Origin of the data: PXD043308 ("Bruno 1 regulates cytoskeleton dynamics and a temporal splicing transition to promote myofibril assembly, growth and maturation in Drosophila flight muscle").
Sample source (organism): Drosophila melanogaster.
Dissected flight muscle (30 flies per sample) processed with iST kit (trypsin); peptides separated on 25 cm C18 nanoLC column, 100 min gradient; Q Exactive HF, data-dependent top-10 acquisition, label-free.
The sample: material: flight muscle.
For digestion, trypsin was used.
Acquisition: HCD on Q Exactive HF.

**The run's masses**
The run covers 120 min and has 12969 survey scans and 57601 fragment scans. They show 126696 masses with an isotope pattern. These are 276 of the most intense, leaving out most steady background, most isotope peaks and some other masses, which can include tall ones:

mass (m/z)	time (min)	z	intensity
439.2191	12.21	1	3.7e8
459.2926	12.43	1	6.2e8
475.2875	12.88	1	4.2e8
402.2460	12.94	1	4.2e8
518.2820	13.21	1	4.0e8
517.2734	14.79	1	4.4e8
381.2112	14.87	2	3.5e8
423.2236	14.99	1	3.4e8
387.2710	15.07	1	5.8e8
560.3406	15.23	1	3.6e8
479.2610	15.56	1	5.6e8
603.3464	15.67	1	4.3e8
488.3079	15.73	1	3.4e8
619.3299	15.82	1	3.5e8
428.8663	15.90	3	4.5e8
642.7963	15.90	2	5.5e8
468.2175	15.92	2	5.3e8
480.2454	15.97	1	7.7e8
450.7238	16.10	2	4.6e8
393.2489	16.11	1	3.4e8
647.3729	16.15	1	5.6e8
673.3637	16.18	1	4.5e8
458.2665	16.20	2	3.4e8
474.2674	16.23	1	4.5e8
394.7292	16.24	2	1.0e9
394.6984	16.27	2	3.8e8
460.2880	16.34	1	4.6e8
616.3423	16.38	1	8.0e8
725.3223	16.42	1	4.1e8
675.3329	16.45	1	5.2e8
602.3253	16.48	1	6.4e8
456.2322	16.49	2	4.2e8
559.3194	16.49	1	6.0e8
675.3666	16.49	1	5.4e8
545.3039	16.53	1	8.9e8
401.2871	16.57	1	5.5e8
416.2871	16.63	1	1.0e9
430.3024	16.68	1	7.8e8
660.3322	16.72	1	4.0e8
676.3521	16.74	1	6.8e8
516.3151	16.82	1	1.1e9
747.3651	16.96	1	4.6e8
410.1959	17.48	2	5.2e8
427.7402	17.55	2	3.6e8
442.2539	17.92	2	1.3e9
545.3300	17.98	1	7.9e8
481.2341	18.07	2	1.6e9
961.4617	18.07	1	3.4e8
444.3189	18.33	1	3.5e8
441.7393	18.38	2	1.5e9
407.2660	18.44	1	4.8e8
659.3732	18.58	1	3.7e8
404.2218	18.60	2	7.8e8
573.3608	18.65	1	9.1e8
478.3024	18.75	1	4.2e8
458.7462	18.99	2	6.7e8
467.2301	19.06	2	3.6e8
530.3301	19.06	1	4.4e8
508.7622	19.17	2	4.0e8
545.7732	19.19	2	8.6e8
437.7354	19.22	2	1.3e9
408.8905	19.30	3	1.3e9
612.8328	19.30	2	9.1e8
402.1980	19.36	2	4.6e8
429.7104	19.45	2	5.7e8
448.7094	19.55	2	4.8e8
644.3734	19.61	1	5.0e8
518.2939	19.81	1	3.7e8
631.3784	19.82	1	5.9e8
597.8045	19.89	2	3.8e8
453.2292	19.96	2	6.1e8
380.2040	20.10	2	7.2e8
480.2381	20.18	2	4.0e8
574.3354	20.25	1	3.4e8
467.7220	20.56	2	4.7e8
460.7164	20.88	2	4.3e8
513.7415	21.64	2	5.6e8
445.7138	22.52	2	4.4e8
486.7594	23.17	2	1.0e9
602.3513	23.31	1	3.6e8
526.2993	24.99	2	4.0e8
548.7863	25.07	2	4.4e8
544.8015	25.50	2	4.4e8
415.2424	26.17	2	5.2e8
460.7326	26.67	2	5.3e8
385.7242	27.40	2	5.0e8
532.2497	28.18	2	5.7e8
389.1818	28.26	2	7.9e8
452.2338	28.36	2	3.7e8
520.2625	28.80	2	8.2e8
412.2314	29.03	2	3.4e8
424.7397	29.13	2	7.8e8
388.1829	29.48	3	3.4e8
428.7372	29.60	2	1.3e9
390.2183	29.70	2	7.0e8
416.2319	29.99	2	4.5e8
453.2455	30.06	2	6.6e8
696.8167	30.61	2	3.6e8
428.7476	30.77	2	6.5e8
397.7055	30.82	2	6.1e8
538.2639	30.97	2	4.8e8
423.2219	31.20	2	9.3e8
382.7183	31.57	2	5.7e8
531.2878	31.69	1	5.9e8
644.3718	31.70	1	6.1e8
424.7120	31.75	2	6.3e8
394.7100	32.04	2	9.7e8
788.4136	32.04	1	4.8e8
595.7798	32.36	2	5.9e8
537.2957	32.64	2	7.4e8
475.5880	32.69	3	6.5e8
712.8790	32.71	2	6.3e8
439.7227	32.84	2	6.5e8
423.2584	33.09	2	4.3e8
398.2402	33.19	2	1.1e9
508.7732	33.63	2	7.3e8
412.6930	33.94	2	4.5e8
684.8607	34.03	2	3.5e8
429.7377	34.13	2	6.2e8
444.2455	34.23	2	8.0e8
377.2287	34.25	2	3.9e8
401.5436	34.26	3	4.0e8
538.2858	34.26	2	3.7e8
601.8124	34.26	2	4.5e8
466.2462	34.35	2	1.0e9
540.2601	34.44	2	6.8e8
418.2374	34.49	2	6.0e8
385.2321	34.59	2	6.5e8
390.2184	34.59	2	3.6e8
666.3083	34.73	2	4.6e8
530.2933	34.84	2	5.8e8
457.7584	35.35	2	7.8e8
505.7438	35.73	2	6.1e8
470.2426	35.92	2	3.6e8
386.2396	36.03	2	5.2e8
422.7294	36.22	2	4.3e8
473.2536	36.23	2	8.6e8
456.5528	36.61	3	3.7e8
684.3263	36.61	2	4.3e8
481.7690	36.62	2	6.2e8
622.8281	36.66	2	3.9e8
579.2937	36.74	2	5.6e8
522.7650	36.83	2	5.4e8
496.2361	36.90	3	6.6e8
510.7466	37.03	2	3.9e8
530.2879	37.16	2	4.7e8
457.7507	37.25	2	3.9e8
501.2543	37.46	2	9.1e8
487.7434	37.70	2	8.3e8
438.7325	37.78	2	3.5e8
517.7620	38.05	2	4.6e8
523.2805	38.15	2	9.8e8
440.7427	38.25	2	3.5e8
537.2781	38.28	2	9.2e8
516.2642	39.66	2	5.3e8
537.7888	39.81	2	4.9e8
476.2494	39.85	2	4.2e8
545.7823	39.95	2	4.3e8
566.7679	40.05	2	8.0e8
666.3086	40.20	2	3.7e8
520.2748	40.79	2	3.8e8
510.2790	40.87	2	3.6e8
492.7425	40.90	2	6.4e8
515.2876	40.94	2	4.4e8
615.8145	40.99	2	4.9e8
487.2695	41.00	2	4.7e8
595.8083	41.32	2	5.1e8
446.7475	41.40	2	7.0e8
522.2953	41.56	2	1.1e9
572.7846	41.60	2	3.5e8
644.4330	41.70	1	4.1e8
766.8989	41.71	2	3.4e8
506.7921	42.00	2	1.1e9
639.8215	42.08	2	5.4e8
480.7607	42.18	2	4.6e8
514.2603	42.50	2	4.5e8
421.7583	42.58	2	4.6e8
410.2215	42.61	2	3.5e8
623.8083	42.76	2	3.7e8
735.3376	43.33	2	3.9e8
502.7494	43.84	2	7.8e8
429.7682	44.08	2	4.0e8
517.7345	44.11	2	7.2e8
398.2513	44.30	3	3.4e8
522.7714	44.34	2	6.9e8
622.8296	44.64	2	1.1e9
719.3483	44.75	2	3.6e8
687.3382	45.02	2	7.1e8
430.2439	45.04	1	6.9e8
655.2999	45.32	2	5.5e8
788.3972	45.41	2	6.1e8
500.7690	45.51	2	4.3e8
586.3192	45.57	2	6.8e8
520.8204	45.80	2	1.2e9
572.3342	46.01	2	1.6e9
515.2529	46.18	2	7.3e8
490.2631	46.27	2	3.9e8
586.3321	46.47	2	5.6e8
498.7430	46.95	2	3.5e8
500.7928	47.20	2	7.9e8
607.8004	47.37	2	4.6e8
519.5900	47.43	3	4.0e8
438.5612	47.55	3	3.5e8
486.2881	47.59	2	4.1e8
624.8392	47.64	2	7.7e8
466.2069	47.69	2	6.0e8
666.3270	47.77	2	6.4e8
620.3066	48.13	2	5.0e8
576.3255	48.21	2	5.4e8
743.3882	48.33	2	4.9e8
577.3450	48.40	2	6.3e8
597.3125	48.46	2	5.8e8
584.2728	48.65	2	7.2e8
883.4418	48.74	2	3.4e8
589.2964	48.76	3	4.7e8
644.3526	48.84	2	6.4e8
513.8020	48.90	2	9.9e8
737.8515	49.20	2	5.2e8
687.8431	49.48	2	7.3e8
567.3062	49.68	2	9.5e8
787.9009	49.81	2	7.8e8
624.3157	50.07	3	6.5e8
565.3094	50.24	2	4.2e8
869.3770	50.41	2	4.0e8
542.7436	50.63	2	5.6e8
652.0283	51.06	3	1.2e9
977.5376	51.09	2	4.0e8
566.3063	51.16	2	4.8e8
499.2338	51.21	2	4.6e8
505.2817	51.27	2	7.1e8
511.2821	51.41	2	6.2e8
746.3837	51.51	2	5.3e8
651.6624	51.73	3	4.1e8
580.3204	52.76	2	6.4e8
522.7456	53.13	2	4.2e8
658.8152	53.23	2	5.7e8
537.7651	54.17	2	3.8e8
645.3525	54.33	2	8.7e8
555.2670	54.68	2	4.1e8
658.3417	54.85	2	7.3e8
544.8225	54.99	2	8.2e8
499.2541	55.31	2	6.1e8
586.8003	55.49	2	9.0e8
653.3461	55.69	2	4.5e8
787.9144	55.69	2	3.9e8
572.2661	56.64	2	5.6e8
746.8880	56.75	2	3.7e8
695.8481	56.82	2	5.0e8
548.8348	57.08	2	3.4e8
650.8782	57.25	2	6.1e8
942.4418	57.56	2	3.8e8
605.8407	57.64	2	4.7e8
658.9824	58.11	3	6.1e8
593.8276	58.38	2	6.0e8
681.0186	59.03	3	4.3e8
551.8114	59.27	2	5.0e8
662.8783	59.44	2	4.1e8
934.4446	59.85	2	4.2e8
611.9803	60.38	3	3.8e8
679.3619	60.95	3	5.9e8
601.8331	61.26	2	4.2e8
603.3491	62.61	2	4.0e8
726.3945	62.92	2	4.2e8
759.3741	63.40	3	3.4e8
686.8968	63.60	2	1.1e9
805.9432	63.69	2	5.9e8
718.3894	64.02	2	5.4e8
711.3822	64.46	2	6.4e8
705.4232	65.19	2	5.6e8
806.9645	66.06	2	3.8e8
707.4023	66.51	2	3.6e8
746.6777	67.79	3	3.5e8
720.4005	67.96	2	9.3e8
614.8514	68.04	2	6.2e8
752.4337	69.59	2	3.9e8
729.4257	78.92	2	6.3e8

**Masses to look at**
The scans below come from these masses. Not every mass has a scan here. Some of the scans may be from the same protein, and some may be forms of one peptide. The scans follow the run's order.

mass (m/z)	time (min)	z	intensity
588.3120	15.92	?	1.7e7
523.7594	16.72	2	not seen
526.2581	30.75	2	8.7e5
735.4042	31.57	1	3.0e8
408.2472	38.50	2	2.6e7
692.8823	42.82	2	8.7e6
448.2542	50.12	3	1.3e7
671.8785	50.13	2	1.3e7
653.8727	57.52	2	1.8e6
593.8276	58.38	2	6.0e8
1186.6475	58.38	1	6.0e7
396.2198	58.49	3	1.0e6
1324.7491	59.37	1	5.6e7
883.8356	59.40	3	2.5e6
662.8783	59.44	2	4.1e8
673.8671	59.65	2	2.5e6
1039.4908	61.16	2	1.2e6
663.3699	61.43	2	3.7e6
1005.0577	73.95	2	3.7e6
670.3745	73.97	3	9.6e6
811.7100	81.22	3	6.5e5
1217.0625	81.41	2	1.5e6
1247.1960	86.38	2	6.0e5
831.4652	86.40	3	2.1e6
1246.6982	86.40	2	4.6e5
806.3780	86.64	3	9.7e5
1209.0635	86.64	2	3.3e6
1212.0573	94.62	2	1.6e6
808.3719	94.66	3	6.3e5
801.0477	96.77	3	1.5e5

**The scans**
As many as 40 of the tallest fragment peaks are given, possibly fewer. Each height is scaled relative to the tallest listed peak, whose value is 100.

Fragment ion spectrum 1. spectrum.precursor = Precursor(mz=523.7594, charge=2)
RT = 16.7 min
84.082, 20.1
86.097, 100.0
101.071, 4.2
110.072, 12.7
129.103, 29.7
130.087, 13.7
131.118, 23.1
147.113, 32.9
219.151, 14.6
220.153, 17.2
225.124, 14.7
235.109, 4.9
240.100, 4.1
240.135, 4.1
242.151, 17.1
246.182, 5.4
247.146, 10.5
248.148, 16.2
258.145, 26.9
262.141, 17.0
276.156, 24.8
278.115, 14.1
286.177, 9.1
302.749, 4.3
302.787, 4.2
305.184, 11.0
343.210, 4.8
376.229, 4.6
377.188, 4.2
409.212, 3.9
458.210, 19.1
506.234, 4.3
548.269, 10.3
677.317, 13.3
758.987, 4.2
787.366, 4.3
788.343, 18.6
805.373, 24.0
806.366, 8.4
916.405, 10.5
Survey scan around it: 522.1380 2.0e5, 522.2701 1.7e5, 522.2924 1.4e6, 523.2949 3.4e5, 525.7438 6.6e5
Fragment matches: 147.113: y1, 305.184: y3, 548.269: y5, 677.317: y6, 805.373: y7, 242.151: b2, 129.103: y1-H2O, 130.087: y1-NH3, 787.366: y7-H2O, 788.343: y7-NH3, 916.405: y8-NH3, 458.210: y8-H2O²⁺, 225.124: b2-NH3, 84.082: K-NH3 immonium, 86.097: L/I immonium, 101.071: Q immonium
Assignment: IQQENESAK
Assignment confidence: 99%
Other possibilities: none
Source protein: Kinesin heavy chain (Khc, P17210)

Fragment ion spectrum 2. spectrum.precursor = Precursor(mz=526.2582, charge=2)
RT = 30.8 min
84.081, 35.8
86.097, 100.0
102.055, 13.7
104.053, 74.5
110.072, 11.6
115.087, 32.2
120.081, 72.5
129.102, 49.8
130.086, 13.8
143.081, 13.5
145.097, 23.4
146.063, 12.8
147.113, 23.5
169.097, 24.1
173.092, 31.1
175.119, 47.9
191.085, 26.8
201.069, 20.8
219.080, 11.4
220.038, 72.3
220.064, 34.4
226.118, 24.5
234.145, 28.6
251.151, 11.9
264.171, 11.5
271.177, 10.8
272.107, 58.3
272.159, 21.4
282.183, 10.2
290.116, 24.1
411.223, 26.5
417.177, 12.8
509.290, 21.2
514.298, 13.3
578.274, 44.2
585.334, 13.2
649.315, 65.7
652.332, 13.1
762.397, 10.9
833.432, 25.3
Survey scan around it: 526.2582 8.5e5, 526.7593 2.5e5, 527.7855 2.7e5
Fragment matches: 147.113: y1, 234.145: y2, 578.274: y6, 649.315: y7, 762.397: y8, 833.432: y9, 219.080: b2, 290.116: b3, 129.102: y1-H2O, 130.086: y1-NH3, 201.069: b2-H2O, 272.107: b3-H2O, 191.085: a2, 272.159: int SAL, 84.081: K-NH3 immonium, 86.097: L/I immonium, 104.053: M immonium
Assignment: MSALAGTDASK
Assignment confidence: 99%
Other possibilities: none
Source protein: Kinesin heavy chain (Khc, P17210)

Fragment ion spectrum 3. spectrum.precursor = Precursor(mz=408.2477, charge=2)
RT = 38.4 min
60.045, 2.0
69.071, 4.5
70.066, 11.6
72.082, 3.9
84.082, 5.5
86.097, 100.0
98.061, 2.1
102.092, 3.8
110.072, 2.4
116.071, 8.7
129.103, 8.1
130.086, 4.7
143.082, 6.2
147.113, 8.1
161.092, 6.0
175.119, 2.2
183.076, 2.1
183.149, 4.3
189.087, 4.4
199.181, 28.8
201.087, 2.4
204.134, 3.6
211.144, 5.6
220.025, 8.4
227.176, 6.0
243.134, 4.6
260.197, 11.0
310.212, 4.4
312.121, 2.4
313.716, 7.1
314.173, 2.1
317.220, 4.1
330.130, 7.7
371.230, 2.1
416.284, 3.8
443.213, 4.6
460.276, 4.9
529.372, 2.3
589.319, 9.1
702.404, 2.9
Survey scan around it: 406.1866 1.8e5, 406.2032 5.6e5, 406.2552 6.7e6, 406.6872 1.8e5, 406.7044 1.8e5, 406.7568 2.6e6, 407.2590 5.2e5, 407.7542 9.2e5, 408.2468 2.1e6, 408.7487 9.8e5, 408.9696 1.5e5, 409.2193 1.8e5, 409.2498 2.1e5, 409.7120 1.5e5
Fragment matches: 147.113: y1, 260.197: y2, 589.319: y5, 702.404: y6, 227.176: b2, 129.103: y1-H2O, 130.086: y1-NH3, 371.230: y3-H2O, 199.181: a2, 183.076: int AE-H2O, 201.087: int AE, 243.134: int EI, 312.121: int AEE-H2O, 314.173: int IAE, 330.130: int AEE, 443.213: int IAEE, 84.082: K-NH3 immonium, 86.097: L/I immonium
Assignment: LIAEEIK
Assignment confidence: 45%
Other possibilities: LLAEELK (prob. 45%)
Source protein: AT13091p (rngo, Q9VXF9)

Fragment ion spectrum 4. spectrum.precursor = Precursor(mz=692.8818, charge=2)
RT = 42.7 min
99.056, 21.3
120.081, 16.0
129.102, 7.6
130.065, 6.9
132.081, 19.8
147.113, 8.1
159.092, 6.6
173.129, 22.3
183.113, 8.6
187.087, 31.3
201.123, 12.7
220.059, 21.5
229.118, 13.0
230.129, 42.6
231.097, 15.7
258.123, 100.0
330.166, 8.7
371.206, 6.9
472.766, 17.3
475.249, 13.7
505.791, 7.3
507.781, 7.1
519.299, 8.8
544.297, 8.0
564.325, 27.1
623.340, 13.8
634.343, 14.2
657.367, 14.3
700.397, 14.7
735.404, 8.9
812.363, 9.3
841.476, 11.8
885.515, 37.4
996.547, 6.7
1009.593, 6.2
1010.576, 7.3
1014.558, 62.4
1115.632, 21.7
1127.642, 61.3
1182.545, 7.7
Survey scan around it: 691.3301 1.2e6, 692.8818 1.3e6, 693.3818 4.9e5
Fragment matches: 544.297: y5, 700.397: y6, 885.515: y7, 1014.558: y8, 507.781: y8²⁺, 1127.642: y9, 564.325: y9²⁺, 657.367: y10²⁺, 258.123: b2, 371.206: b3, 841.476: b6, 519.299: b8²⁺, 634.343: b10²⁺, 229.118: y2-H2O, 330.166: y3-H2O, 996.547: y8-H2O, 230.129: a2, 173.129: int VT-CO, 183.113: int VT-H2O, 201.123: int VT, 231.097: int TE, 159.092: W immonium
Assignment: AWIEK[Carbamidomethyl]RPVTEV
Assignment confidence: 75%
Other possibilities: none
Source protein: Glutathione S-transferase S1 (GstS1, P41043), if the peptide is right

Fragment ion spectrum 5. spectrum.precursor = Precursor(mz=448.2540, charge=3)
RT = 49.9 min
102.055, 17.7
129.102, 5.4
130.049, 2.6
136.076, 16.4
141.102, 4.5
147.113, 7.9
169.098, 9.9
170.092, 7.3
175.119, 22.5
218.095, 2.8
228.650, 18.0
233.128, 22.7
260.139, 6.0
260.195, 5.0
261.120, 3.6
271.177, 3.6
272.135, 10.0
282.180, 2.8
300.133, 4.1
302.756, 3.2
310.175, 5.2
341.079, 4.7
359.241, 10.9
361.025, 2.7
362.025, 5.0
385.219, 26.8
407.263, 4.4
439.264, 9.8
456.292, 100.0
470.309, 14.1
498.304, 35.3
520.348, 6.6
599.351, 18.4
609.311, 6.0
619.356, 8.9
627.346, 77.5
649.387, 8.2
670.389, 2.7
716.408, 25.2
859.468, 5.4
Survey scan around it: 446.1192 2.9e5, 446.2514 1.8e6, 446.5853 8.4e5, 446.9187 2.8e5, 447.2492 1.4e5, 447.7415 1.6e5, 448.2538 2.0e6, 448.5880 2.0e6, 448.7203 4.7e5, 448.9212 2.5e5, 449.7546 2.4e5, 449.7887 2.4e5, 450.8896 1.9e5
Fragment matches: 175.119: y1, 359.241: y3, 456.292: y4, 228.650: y4²⁺, 619.356: y5, 716.408: y6, 272.135: b2, 385.219: b3, 498.304: b4, 627.346: b5, 271.177: y2-NH3, 439.264: y4-NH3, 470.309: a4, 599.351: a5, 141.102: int PA-CO, 169.098: int PA, 282.180: int PAL, 102.055: E immonium, 136.076: Y immonium
Assignment: RDLLEPYPALR
Assignment confidence: 99%
Other possibilities: none
Source protein: Glutathione S-transferase S1 (GstS1, P41043)

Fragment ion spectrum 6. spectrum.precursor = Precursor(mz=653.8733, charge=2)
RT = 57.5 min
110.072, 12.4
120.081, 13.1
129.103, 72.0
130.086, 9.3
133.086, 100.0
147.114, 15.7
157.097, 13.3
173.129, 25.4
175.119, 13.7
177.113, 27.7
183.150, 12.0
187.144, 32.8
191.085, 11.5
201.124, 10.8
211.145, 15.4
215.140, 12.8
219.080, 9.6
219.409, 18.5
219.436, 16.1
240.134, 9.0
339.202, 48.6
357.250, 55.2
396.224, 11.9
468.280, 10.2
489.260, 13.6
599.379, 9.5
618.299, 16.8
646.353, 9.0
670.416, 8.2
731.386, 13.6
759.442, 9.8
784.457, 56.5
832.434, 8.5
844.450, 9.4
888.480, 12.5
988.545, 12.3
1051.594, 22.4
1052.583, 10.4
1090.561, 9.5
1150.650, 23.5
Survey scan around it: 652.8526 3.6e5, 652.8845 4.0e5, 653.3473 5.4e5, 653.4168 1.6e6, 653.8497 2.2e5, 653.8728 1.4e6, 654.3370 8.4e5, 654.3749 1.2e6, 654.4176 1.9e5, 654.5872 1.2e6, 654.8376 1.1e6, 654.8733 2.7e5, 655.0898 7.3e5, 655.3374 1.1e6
Fragment matches: 147.114: y1, 357.250: y3, 599.379: y5, 670.416: y6, 784.457: y7, 1051.594: y10, 1150.650: y11, 157.097: b2, 130.086: y1-NH3, 468.280: y4-H2O, 129.103: a2
Assignment: GVVD[Dehydrated]AVNALEPIK
Assignment confidence: 85%
Other possibilities: none
Source protein: Glutathione S-transferase S1 (GstS1, P41043)

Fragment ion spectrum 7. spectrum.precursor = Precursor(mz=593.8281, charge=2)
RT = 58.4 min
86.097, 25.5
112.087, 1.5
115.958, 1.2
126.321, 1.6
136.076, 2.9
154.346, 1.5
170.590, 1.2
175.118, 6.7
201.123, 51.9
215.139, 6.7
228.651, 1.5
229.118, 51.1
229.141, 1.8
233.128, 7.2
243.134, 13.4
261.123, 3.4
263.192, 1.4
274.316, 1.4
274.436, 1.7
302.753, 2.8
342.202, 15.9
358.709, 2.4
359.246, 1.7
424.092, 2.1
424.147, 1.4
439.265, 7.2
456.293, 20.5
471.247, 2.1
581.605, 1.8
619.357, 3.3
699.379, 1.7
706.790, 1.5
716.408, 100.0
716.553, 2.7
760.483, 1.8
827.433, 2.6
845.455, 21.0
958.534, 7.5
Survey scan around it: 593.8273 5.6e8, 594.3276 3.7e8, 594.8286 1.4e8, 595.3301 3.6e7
Relative to scan 5, the neutral mass is about 156.10 Da lighter. Recurring here: that scan's y1, y3, y4, y5 and y6. Moved by the same mass: scan 5's b3 to 229.118 (b2 here), b4 to 342.202 (b3 here), b5 to 471.247 (b4 here).
Fragment matches: 175.118: y1, 359.246: y3, 456.293: y4, 619.357: y5, 716.408: y6, 358.709: y6²⁺, 845.455: y7, 958.534: y8, 229.118: b2, 342.202: b3, 471.247: b4, 439.265: y4-NH3, 699.379: y6-NH3, 827.433: y7-H2O, 201.123: a2, 215.139: int LE-CO, 233.128: int PY-CO, 243.134: int LE, 261.123: int PY, 86.097: L/I immonium, 112.087: R-NH3 immonium, 136.076: Y immonium
Assignment: DLLEPYPALR
Assignment confidence: 99%
Other possibilities: none
Source protein: Glutathione S-transferase S1 (GstS1, P41043)

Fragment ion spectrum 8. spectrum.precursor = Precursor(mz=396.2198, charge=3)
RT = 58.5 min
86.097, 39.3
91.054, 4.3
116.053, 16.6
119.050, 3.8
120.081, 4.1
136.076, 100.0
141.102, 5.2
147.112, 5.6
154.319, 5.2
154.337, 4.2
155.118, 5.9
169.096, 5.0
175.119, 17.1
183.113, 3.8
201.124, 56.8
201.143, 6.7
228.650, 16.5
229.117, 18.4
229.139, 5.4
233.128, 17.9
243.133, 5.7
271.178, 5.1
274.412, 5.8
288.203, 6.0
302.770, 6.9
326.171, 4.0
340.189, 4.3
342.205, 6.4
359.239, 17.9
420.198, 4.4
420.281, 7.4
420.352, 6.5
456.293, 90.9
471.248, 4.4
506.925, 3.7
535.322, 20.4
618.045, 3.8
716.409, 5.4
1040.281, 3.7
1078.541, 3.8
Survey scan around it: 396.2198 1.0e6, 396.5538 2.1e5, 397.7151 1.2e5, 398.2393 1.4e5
Same neutral mass as scan 7, in a different charge state and at about the same time. Recurring here: that scan's b2, b3, b4, y1, y3, y4 and y6.
Fragment matches: 175.119: y1, 288.203: y2, 359.239: y3, 456.293: y4, 228.650: y4²⁺, 716.409: y6, 229.117: b2, 342.205: b3, 471.248: b4, 271.178: y2-NH3, 201.124: a2, 141.102: int PA-CO, 169.096: int PA, 243.133: int LE, 340.189: int LEP, 86.097: L/I immonium, 136.076: Y immonium
Assignment: DLLEPYPALR
Assignment confidence: 99%
Other possibilities: none
Source protein: Glutathione S-transferase S1 (GstS1, P41043)

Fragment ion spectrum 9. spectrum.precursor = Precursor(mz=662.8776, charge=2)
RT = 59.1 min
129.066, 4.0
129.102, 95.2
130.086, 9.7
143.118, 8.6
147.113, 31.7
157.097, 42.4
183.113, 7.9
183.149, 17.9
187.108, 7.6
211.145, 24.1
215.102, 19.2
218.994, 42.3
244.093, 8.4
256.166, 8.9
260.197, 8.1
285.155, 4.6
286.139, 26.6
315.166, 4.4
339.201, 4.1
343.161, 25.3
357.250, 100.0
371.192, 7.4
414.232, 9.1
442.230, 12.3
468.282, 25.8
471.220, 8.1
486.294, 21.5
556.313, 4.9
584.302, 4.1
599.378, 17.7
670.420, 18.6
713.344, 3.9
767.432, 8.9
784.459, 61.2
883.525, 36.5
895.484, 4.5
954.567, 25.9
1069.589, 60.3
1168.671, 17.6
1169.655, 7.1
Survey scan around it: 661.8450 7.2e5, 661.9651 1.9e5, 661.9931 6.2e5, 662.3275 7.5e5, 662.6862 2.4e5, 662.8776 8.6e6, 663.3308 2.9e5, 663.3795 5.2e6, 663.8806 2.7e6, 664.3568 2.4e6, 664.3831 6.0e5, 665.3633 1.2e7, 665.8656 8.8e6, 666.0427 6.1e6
Compared with scan 6, this peptide measures about 18.01 Da heavier. The peaks in common include that scan's b2, y1, y3, y5, y6 and y7. Moved by the same mass: scan 6's y10 to 1069.589.
Fragment matches: 147.113: y1, 260.197: y2, 357.250: y3, 486.294: y4, 599.378: y5, 670.420: y6, 784.459: y7, 883.525: y8, 954.567: y9, 1069.589: y10, 157.097: b2, 256.166: b3, 371.192: b4, 442.230: b5, 130.086: y1-NH3, 468.282: y4-H2O, 767.432: y7-NH3, 129.102: a2, 414.232: a5, 183.149: int PI-CO, 187.108: int VD-CO, 211.145: int PI, 215.102: int VD, 285.155: int AVN, 286.139: int VDA
Assignment: GVVDAVNALEPIK
Assignment confidence: 99%
Other possibilities: none
Source protein: Glutathione S-transferase S1 (GstS1, P41043)

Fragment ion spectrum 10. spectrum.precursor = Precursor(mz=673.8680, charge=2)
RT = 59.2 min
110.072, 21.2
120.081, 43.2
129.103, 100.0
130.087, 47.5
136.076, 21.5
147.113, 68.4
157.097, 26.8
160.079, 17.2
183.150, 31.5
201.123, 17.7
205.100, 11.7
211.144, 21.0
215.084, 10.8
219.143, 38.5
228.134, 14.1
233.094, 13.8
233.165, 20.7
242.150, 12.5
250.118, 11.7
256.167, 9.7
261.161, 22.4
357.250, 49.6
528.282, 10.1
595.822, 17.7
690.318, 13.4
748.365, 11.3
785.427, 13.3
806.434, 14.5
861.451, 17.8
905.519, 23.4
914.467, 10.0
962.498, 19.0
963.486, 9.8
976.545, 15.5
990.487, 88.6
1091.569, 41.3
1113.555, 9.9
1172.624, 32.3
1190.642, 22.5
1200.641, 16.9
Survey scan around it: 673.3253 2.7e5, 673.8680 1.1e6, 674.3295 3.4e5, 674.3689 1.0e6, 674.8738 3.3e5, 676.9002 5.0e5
Fragment matches: none made
Assignment: not identified

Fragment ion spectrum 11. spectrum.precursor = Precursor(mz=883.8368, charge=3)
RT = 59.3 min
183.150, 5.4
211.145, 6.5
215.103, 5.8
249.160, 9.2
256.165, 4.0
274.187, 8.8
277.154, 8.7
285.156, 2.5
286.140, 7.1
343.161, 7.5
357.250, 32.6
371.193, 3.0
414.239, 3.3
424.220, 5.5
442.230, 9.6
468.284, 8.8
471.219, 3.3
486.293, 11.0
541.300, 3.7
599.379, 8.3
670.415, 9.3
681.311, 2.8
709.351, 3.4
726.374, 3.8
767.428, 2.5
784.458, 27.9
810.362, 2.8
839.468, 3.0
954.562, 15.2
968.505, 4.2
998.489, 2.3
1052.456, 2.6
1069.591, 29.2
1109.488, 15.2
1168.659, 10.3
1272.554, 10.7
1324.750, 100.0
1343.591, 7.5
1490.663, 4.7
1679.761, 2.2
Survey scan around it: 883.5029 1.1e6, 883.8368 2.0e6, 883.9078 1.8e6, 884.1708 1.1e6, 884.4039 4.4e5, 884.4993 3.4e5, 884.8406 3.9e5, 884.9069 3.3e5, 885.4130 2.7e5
Fragment matches: 357.250: y3, 486.293: y4, 599.379: y5, 670.415: y6, 784.458: y7, 954.562: y9, 1069.591: y10, 1324.750: b11, 468.284: y4-H2O, 767.428: y7-NH3, 183.150: int PI-CO, 211.145: int PI, 215.103: int VD, 256.165: int GVV, 285.156: int AVN, 286.140: int VDA, 371.193: int GVVD
Assignment: RDLLEPYPALRGVVDAVNALEPIK selected as M+1
Assignment confidence: 90%
Other possibilities: none
Source protein: Glutathione S-transferase S1 (GstS1, P41043)

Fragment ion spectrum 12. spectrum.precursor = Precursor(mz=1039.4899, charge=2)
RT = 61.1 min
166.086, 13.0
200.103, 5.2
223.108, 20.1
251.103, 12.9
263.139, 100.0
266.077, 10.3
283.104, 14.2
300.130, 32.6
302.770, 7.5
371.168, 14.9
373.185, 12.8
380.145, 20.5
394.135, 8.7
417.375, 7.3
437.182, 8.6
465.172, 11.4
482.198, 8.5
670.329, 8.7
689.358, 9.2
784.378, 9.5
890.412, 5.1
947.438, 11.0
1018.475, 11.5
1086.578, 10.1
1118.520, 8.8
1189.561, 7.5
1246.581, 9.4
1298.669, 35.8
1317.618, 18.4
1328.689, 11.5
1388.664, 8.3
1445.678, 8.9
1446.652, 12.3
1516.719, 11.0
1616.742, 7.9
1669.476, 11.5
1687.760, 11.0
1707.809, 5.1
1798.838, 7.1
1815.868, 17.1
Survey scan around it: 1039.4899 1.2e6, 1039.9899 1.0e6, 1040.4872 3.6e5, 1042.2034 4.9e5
Fragment matches: 166.086: y1, 263.139: y2, 1707.809: y16, 300.130: b3, 371.168: b4, 1446.652: b14, 1616.742: b16, 1687.760: b17, 1815.868: b18, 373.185: y3-H2O, 283.104: b3-NH3, 482.198: b6-NH3, 1798.838: b18-NH3, 200.103: int QA
Assignment: NGQAGAADLAYNHYGLAQPF
Assignment confidence: 90%
Other possibilities: none
Source protein: RE74918p (CG1157, Q6NP44)

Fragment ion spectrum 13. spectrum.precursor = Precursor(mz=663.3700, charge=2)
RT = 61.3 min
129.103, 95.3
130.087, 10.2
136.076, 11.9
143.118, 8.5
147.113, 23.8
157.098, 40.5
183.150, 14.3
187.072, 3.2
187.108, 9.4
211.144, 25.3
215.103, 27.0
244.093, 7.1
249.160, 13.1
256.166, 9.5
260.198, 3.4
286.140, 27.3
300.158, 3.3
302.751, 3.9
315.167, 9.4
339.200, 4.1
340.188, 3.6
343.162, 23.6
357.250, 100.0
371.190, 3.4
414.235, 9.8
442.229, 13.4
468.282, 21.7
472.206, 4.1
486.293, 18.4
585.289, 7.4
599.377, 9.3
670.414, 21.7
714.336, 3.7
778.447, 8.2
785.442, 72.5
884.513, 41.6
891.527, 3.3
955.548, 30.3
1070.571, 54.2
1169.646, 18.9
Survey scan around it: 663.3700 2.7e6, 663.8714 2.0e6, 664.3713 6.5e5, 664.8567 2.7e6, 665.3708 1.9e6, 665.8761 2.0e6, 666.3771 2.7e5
Against scan 9, the neutral mass is about 0.98 Da heavier. The peaks in common include scan 9's b4, b5, y1, y2, y3, y4, y5 and y6. Shifted by that mass: scan 9's y7 to 785.442, y8 to 884.513, y9 to 955.548, y10 to 1070.571.
Fragment matches: 147.113: y1, 260.198: y2, 357.250: y3, 486.293: y4, 599.377: y5, 670.414: y6, 785.442: y7, 884.513: y8, 955.548: y9, 1070.571: y10, 1169.646: y11, 157.098: b2, 256.166: b3, 371.190: b4, 442.229: b5, 130.087: y1-NH3, 468.282: y4-H2O, 129.103: a2, 414.235: a5, 183.150: int PI-CO, 187.072: int DA, 187.108: int VD-CO, 211.144: int PI, 215.103: int VD, 286.140: int VDA, 300.158: int N[Deamidated]AL, 340.188: int LEP
Assignment: GVVDAVN[Deamidated]ALEPIK
Assignment confidence: 99%
Other possibilities: none
Source protein: Glutathione S-transferase S1 (GstS1, P41043)

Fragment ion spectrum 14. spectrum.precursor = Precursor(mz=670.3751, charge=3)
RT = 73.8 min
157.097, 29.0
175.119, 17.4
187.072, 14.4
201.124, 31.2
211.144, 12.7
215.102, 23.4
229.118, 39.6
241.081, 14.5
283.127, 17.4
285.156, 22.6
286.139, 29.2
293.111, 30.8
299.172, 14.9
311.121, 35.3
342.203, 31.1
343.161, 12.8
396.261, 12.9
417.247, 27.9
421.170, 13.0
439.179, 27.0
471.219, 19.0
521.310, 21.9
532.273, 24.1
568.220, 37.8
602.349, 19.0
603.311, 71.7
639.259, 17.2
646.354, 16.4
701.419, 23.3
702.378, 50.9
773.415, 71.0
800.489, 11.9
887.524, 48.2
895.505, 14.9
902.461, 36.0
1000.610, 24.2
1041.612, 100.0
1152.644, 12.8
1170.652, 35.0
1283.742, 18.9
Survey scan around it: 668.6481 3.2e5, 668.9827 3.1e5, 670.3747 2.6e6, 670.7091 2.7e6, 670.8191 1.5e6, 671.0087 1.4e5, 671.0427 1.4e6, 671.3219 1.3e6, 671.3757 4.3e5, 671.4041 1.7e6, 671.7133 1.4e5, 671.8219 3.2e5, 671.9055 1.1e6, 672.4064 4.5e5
Fragment matches: 646.354: y5, 1041.612: y8, 521.310: y8²⁺, 1170.652: y9, 1283.742: y10, 157.097: b2, 1152.644: y9-H2O, 285.156: int AVN, 286.139: int VDA, 299.172: int NAL, 396.261: int PIK[Carbamidomethyl]
Assignment: GVVDAVNALEPIK[Carbamidomethyl]AWIEK
Assignment confidence: 35%
Other possibilities: none
Source protein: Glutathione S-transferase S1 (GstS1, P41043), if the peptide is right

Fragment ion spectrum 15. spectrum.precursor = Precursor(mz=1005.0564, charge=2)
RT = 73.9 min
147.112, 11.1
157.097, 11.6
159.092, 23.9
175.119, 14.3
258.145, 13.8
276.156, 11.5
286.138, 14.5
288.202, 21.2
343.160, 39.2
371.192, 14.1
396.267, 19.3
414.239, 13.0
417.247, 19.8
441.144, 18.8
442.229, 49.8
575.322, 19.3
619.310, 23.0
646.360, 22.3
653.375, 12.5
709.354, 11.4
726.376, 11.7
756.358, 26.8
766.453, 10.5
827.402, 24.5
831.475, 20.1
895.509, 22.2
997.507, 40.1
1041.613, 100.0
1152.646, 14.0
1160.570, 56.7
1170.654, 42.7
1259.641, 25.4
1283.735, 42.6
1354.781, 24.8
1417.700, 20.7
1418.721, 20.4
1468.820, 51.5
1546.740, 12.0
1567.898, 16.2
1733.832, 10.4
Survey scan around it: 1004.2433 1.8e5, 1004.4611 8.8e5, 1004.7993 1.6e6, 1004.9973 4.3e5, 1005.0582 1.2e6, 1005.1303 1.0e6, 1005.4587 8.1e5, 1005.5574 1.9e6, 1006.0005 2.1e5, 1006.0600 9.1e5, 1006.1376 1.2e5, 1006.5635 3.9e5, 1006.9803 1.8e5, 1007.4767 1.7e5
Relative to scan 9, the neutral mass is about 684.36 Da heavier. Recurring here: that scan's b2, b4, b5 and y1. Shifted by that mass: scan 9's y3 to 1041.613 (y8 here), y4 to 1170.654 (y9 here), y5 to 1283.735 (y10 here), y6 to 1354.781 (y11 here), y7 to 1468.820 (y12 here).
Fragment matches: 147.112: y1, 276.156: y2, 575.322: y4, 646.360: y5, 831.475: y6, 1041.613: y8, 1170.654: y9, 1283.735: y10, 1354.781: y11, 1468.820: y12, 1567.898: y13, 157.097: b2, 371.192: b4, 442.229: b5, 726.376: b8, 258.145: y2-H2O, 1152.646: y9-H2O, 709.354: b8-NH3, 286.138: int VDA, 653.375: int PIK[Carbamidomethyl]AW, 159.092: W immonium
Assignment: GVVDAVNALEPIK[Carbamidomethyl]AWIEK
Assignment confidence: 90%
Other possibilities: none
Source protein: Glutathione S-transferase S1 (GstS1, P41043)

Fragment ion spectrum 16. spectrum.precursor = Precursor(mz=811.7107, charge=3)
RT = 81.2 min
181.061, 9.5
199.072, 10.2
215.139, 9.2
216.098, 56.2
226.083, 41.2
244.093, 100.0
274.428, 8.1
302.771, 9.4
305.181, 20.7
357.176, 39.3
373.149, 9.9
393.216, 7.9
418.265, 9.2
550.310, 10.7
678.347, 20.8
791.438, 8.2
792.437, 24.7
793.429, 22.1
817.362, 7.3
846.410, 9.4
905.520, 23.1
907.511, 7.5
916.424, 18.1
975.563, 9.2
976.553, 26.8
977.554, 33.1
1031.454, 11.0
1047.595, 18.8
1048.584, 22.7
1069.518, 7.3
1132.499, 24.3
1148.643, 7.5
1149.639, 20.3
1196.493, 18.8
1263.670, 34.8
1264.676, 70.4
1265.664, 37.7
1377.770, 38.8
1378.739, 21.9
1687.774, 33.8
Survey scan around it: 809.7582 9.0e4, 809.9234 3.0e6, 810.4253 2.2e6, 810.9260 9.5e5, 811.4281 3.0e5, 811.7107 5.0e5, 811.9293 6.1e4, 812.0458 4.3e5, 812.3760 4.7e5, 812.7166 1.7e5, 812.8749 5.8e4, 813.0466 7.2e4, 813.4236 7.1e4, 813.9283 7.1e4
Fragment matches: 393.216: y3, 817.362: y6, 1196.493: y9, 215.139: b2, 916.424: y7-CH4SO, 1031.454: y8-CH4SO, 1132.499: y9-CH4SO
Assignment: LTWADVYFAGITDYM[Oxidation]NYM[Oxidation]VK
Assignment confidence: 60%
Other possibilities: none
Source protein: Glutathione S-transferase S1 (GstS1, P41043), if the peptide is right

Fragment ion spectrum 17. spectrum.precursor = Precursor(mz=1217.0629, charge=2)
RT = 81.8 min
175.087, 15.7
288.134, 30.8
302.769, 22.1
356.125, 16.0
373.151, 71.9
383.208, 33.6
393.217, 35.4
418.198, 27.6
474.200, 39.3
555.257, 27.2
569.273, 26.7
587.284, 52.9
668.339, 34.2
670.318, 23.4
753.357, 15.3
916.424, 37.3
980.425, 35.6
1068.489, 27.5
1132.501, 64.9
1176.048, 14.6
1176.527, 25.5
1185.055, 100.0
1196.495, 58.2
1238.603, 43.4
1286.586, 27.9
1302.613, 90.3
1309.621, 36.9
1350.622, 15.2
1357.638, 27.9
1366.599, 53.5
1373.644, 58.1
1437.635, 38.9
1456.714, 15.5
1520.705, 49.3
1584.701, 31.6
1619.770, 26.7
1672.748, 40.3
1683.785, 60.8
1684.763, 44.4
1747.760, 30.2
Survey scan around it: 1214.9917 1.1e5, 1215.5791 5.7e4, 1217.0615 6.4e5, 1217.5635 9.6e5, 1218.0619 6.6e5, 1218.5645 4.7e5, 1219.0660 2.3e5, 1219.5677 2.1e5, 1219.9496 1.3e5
Fragment matches: 393.217: y3, 670.318: y5, 980.425: y7, 1196.495: y9, 1366.599: y11, 1437.635: y12, 1584.701: y13, 1747.760: y14, 587.284: b5, 753.357: y6-CH4SO, 916.424: y7-CH4SO, 1132.501: y9-CH4SO, 1373.644: y12-CH4SO, 1520.705: y13-CH4SO, 383.208: b3-H2O, 569.273: b5-H2O, 668.339: b6-H2O, 1185.055: p-CH4SO²⁺, 373.151: int WAD, 474.200: int TWAD
Assignment: LTWADVYFAGITDYM[Oxidation]NYM[Oxidation]VK
Assignment confidence: 90%
Other possibilities: none
Source protein: Glutathione S-transferase S1 (GstS1, P41043)

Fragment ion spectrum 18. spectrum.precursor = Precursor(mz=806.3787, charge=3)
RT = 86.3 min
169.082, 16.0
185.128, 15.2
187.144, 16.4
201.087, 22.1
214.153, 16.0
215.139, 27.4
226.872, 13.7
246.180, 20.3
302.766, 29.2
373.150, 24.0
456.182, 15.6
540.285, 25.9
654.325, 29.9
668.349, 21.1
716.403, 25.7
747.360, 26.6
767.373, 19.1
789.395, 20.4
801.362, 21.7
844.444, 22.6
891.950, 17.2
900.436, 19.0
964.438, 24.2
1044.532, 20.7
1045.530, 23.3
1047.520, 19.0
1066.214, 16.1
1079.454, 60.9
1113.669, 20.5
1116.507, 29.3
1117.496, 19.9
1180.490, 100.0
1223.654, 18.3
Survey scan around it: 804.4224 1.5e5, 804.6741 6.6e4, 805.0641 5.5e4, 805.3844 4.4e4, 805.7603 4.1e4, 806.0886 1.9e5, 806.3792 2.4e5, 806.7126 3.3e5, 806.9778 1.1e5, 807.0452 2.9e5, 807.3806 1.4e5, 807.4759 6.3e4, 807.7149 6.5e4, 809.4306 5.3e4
Against scan 17, this peptide measures about 16.00 Da lighter. Shifted by that mass: scan 17's y5 to 654.325, y7 to 964.438, y9 to 1180.490.
Fragment matches: 246.180: y2, 540.285: y4, 654.325: y5, 801.362: y6, 964.438: y7, 1079.454: y8, 1180.490: y9, 215.139: b2, 1116.507: y9-CH4SO, 668.349: b6-H2O, 187.144: a2, 373.150: int WAD
Assignment: LTWADVYFAGITDYM[Oxidation]NYMVK
Assignment confidence: 90%
Other possibilities: none
Source protein: Glutathione S-transferase S1 (GstS1, P41043)

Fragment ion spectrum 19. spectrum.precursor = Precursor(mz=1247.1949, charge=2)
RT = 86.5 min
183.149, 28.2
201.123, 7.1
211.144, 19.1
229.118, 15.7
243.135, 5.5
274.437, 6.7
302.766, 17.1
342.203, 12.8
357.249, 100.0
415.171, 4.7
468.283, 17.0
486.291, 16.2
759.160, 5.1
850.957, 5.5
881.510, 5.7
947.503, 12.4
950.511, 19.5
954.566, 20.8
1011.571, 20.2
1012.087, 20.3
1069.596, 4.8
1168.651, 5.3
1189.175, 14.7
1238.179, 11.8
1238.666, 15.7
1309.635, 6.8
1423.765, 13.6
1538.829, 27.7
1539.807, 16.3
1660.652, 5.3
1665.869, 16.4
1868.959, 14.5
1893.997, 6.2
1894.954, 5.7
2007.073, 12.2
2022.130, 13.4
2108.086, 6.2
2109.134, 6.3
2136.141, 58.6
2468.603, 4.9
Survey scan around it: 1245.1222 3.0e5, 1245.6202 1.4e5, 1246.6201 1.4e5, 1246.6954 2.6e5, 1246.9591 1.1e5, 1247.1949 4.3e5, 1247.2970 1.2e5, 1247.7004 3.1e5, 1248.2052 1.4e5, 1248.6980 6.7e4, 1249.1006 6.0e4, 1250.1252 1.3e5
Fragment matches: 357.249: y3, 486.291: y4, 954.566: y9, 1069.596: y10, 881.510: y17²⁺, 2022.130: y19, 1011.571: y19²⁺, 1189.175: y22²⁺, 229.118: b2, 342.203: b3, 1168.651: b10, 1538.829: b14, 1893.997: b18, 947.503: b18²⁺, 2007.073: b19, 2136.141: b20, 468.283: y4-H2O, 201.123: a2, 1238.179: p-NH3²⁺, 183.149: int PI-CO, 211.144: int PI, 243.135: int LE
Assignment: DLLEPYPALRGVVDAVNALEPIK selected as M+1
Assignment confidence: 99%
Other possibilities: none
Source protein: Glutathione S-transferase S1 (GstS1, P41043)

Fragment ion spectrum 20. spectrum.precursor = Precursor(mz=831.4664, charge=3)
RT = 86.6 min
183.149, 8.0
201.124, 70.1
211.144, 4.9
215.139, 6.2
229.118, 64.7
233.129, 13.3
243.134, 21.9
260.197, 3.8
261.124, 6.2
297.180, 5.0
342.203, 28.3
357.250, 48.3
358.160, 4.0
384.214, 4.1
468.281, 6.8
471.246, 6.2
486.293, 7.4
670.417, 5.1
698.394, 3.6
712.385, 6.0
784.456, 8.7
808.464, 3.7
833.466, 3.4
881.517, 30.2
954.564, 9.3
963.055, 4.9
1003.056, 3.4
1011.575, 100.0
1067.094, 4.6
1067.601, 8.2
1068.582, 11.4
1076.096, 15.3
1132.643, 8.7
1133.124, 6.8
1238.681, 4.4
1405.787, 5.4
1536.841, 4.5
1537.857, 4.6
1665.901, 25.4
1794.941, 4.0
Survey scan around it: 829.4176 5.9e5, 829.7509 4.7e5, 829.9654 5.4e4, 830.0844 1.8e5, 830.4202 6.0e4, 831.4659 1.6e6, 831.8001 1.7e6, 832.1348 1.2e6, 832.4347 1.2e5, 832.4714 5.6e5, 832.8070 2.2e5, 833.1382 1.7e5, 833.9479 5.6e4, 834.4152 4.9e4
Compared with scan 9, this peptide measures about 1167.64 Da heavier. Recurring here: that scan's y2, y3, y4, y6, y7 and y9.
Fragment matches: 260.197: y2, 357.250: y3, 486.293: y4, 670.417: y6, 784.456: y7, 954.564: y9, 881.517: y17²⁺, 963.055: y18²⁺, 1011.575: y19²⁺, 1076.096: y20²⁺, 1132.643: y21²⁺, 229.118: b2, 342.203: b3, 471.246: b4, 1068.582: b20²⁺, 468.281: y4-H2O, 1003.056: y19-NH3²⁺, 1067.094: y20-H2O²⁺, 1405.787: b13-H2O, 201.124: a2, 183.149: int PI-CO, 211.144: int PI, 215.139: int LE-CO, 233.129: int PY-CO, 243.134: int LE, 261.124: int PY, 1067.601: y20-H2O²⁺ 13C
Assignment: DLLEPYPALRGVVDAVNALEPIK
Assignment confidence: 99%
Other possibilities: none
Source protein: Glutathione S-transferase S1 (GstS1, P41043)

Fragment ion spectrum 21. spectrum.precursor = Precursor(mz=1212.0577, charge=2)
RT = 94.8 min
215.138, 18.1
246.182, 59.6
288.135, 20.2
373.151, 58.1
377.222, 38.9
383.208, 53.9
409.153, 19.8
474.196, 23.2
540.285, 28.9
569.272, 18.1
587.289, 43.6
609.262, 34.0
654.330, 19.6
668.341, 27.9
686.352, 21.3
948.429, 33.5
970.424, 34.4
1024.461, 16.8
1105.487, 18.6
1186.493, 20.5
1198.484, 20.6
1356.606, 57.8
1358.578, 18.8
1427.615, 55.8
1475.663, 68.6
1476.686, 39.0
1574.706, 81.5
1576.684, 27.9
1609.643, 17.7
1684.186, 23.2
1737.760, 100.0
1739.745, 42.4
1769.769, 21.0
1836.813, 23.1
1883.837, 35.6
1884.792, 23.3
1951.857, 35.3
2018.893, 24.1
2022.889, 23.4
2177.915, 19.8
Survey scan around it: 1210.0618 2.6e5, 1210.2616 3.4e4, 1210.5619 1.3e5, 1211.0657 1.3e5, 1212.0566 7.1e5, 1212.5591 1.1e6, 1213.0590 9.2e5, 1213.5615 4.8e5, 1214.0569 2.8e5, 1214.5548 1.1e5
Against scan 18, the neutral mass is about 5.99 Da heavier. Recurring here: scan 18's b2, y2, y4 and y5. Shifted by that mass: that scan's y9 to 1186.493.
Fragment matches: 246.182: y2, 377.222: y3, 540.285: y4, 654.330: y5, 948.429: y7, 1186.493: y9, 1356.606: y11, 1427.615: y12, 1574.706: y13, 1737.760: y14, 1836.813: y15, 1951.857: y16, 2022.889: y17, 215.138: b2, 587.289: b5, 686.352: b6, 1475.663: b13, 1769.769: b15, 1883.837: b16, 2177.915: b18, 383.208: b3-H2O, 569.272: b5-H2O, 668.341: b6-H2O, 288.135: int TW, 373.151: int WAD, 409.153: int YMN, 474.196: int TWAD
Assignment: LTWADVYFAGITDYMNYMVK, carrying a sodium ion in place of a proton (+21.982 Da) at an undetermined site
Assignment confidence: 90%
Other possibilities: none
Source protein: Glutathione S-transferase S1 (GstS1, P41043)

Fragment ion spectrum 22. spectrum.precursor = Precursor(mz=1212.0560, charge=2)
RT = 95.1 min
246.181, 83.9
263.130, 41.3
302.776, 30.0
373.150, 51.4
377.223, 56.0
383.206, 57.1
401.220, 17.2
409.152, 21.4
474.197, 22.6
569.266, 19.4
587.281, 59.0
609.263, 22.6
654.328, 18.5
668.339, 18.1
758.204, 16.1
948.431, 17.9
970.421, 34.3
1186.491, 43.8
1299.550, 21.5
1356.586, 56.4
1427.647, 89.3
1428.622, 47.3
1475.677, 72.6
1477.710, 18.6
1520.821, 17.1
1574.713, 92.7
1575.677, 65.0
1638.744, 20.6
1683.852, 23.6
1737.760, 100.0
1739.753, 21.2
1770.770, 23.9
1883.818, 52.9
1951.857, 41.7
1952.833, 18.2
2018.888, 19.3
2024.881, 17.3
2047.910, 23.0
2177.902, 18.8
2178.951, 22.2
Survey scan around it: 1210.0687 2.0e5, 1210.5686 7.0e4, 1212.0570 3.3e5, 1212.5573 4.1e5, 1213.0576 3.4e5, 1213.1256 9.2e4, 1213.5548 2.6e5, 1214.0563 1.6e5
The same precursor as scan 21 and at about the same time. Recurring here: that scan's y3, y5, y7, y9, y11, y13, y14 and y16.
Fragment matches: 246.181: y2, 377.223: y3, 654.328: y5, 948.431: y7, 1186.491: y9, 1299.550: y10, 1356.586: y11, 1427.647: y12, 1574.713: y13, 1737.760: y14, 1951.857: y16, 401.220: b3, 587.281: b5, 1475.677: b13, 1638.744: b14, 1883.818: b16, 2177.902: b18, 383.206: b3-H2O, 569.266: b5-H2O, 668.339: b6-H2O, 373.150: int WAD, 409.152: int YMN, 474.197: int TWAD
Assignment: LTWADVYFAGITDYMNYMVK plus a sodium ion in place of a proton (+21.982 Da), site not determined
Assignment confidence: 90%
Other possibilities: none
Source protein: Glutathione S-transferase S1 (GstS1, P41043)

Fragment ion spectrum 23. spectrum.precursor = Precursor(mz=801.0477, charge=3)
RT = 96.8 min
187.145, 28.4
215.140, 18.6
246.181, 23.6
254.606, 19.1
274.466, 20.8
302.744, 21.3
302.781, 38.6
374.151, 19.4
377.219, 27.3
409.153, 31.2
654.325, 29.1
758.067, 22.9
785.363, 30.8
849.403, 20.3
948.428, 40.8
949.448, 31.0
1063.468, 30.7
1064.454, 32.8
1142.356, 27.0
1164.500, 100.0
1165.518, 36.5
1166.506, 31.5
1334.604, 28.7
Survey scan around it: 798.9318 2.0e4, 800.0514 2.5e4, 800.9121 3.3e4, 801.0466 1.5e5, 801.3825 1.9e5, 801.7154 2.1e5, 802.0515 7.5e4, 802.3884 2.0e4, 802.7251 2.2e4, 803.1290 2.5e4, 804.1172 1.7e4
Against scan 18, this peptide measures about 15.99 Da lighter. Shared peaks include scan 18's b2, y2 and y5. Moved by the same mass: scan 18's y6 to 785.363, y7 to 948.428, y8 to 1063.468, y9 to 1164.500.
Fragment matches: 246.181: y2, 377.219: y3, 654.325: y5, 785.363: y6, 948.428: y7, 1063.468: y8, 1164.500: y9, 1334.604: y11, 215.140: b2, 849.403: b7, 187.145: a2, 409.153: int YMN
Assignment: LTWADVYFAGITDYMNYMVK
Assignment confidence: 99%
Other possibilities: none
Source protein: Glutathione S-transferase S1 (GstS1, P41043)

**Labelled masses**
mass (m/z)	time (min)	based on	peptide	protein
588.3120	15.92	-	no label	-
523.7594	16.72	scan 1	IQQENESAK	Khc
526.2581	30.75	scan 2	MSALAGTDASK	Khc
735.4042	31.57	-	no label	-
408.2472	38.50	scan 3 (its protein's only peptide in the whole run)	LIAEEIK (I or L uncertain)	rngo (rests on one peptide)
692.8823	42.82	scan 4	AWIEK[Carbamidomethyl]RPVTEV (uncertain)	GstS1, if the peptide is right
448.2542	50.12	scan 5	RDLLEPYPALR	GstS1
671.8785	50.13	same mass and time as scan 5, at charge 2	RDLLEPYPALR	GstS1
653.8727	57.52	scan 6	GVVD[Dehydrated]AVNALEPIK	GstS1
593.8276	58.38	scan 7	DLLEPYPALR	GstS1
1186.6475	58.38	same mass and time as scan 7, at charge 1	DLLEPYPALR	GstS1
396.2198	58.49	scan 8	DLLEPYPALR	GstS1
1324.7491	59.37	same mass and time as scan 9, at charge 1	GVVDAVNALEPIK	GstS1
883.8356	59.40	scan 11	RDLLEPYPALRGVVDAVNALEPIK selected as M+1	GstS1
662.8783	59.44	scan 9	GVVDAVNALEPIK	GstS1
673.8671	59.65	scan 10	no label	-
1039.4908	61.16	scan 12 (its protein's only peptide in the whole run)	NGQAGAADLAYNHYGLAQPF	RE74918p (Q6NP44) (rests on one peptide)
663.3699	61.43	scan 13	GVVDAVN[Deamidated]ALEPIK	GstS1
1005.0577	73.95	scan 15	GVVDAVNALEPIK[Carbamidomethyl]AWIEK	GstS1
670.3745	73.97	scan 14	GVVDAVNALEPIK[Carbamidomethyl]AWIEK (only a guess)	GstS1, if the peptide is right
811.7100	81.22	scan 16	LTWADVYFAGITDYM[Oxidation]NYM[Oxidation]VK (uncertain)	GstS1, if the peptide is right
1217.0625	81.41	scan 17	LTWADVYFAGITDYM[Oxidation]NYM[Oxidation]VK	GstS1
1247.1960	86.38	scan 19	DLLEPYPALRGVVDAVNALEPIK selected as M+1	GstS1
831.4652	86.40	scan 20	DLLEPYPALRGVVDAVNALEPIK	GstS1
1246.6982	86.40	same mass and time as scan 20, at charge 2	DLLEPYPALRGVVDAVNALEPIK	GstS1
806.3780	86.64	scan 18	LTWADVYFAGITDYM[Oxidation]NYMVK	GstS1
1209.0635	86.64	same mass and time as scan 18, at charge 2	LTWADVYFAGITDYM[Oxidation]NYMVK	GstS1
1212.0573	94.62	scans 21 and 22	LTWADVYFAGITDYMNYMVK + a sodium ion in place of a proton (+21.982 Da) (site open)	GstS1
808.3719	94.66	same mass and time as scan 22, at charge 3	LTWADVYFAGITDYMNYMVK with a sodium ion in place of a proton (+21.982 Da); the site is not settled	GstS1
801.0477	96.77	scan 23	LTWADVYFAGITDYMNYMVK	GstS1

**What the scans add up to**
- Scans 1 and 2: 2 peptides of Kinesin heavy chain (Khc, P17210). These scans cover residues 493-501 and 596-606 of its 975 residues.
- Scans 5, 6, 7, 8, 9, 11, 13, 15, 17, 18, 19, 20, 21, 22 and 23: 7 peptides of Glutathione S-transferase S1 (GstS1, P41043). These scans cover residues 195-243 of its 249 residues. Scans 4, 14 and 16 may belong here too.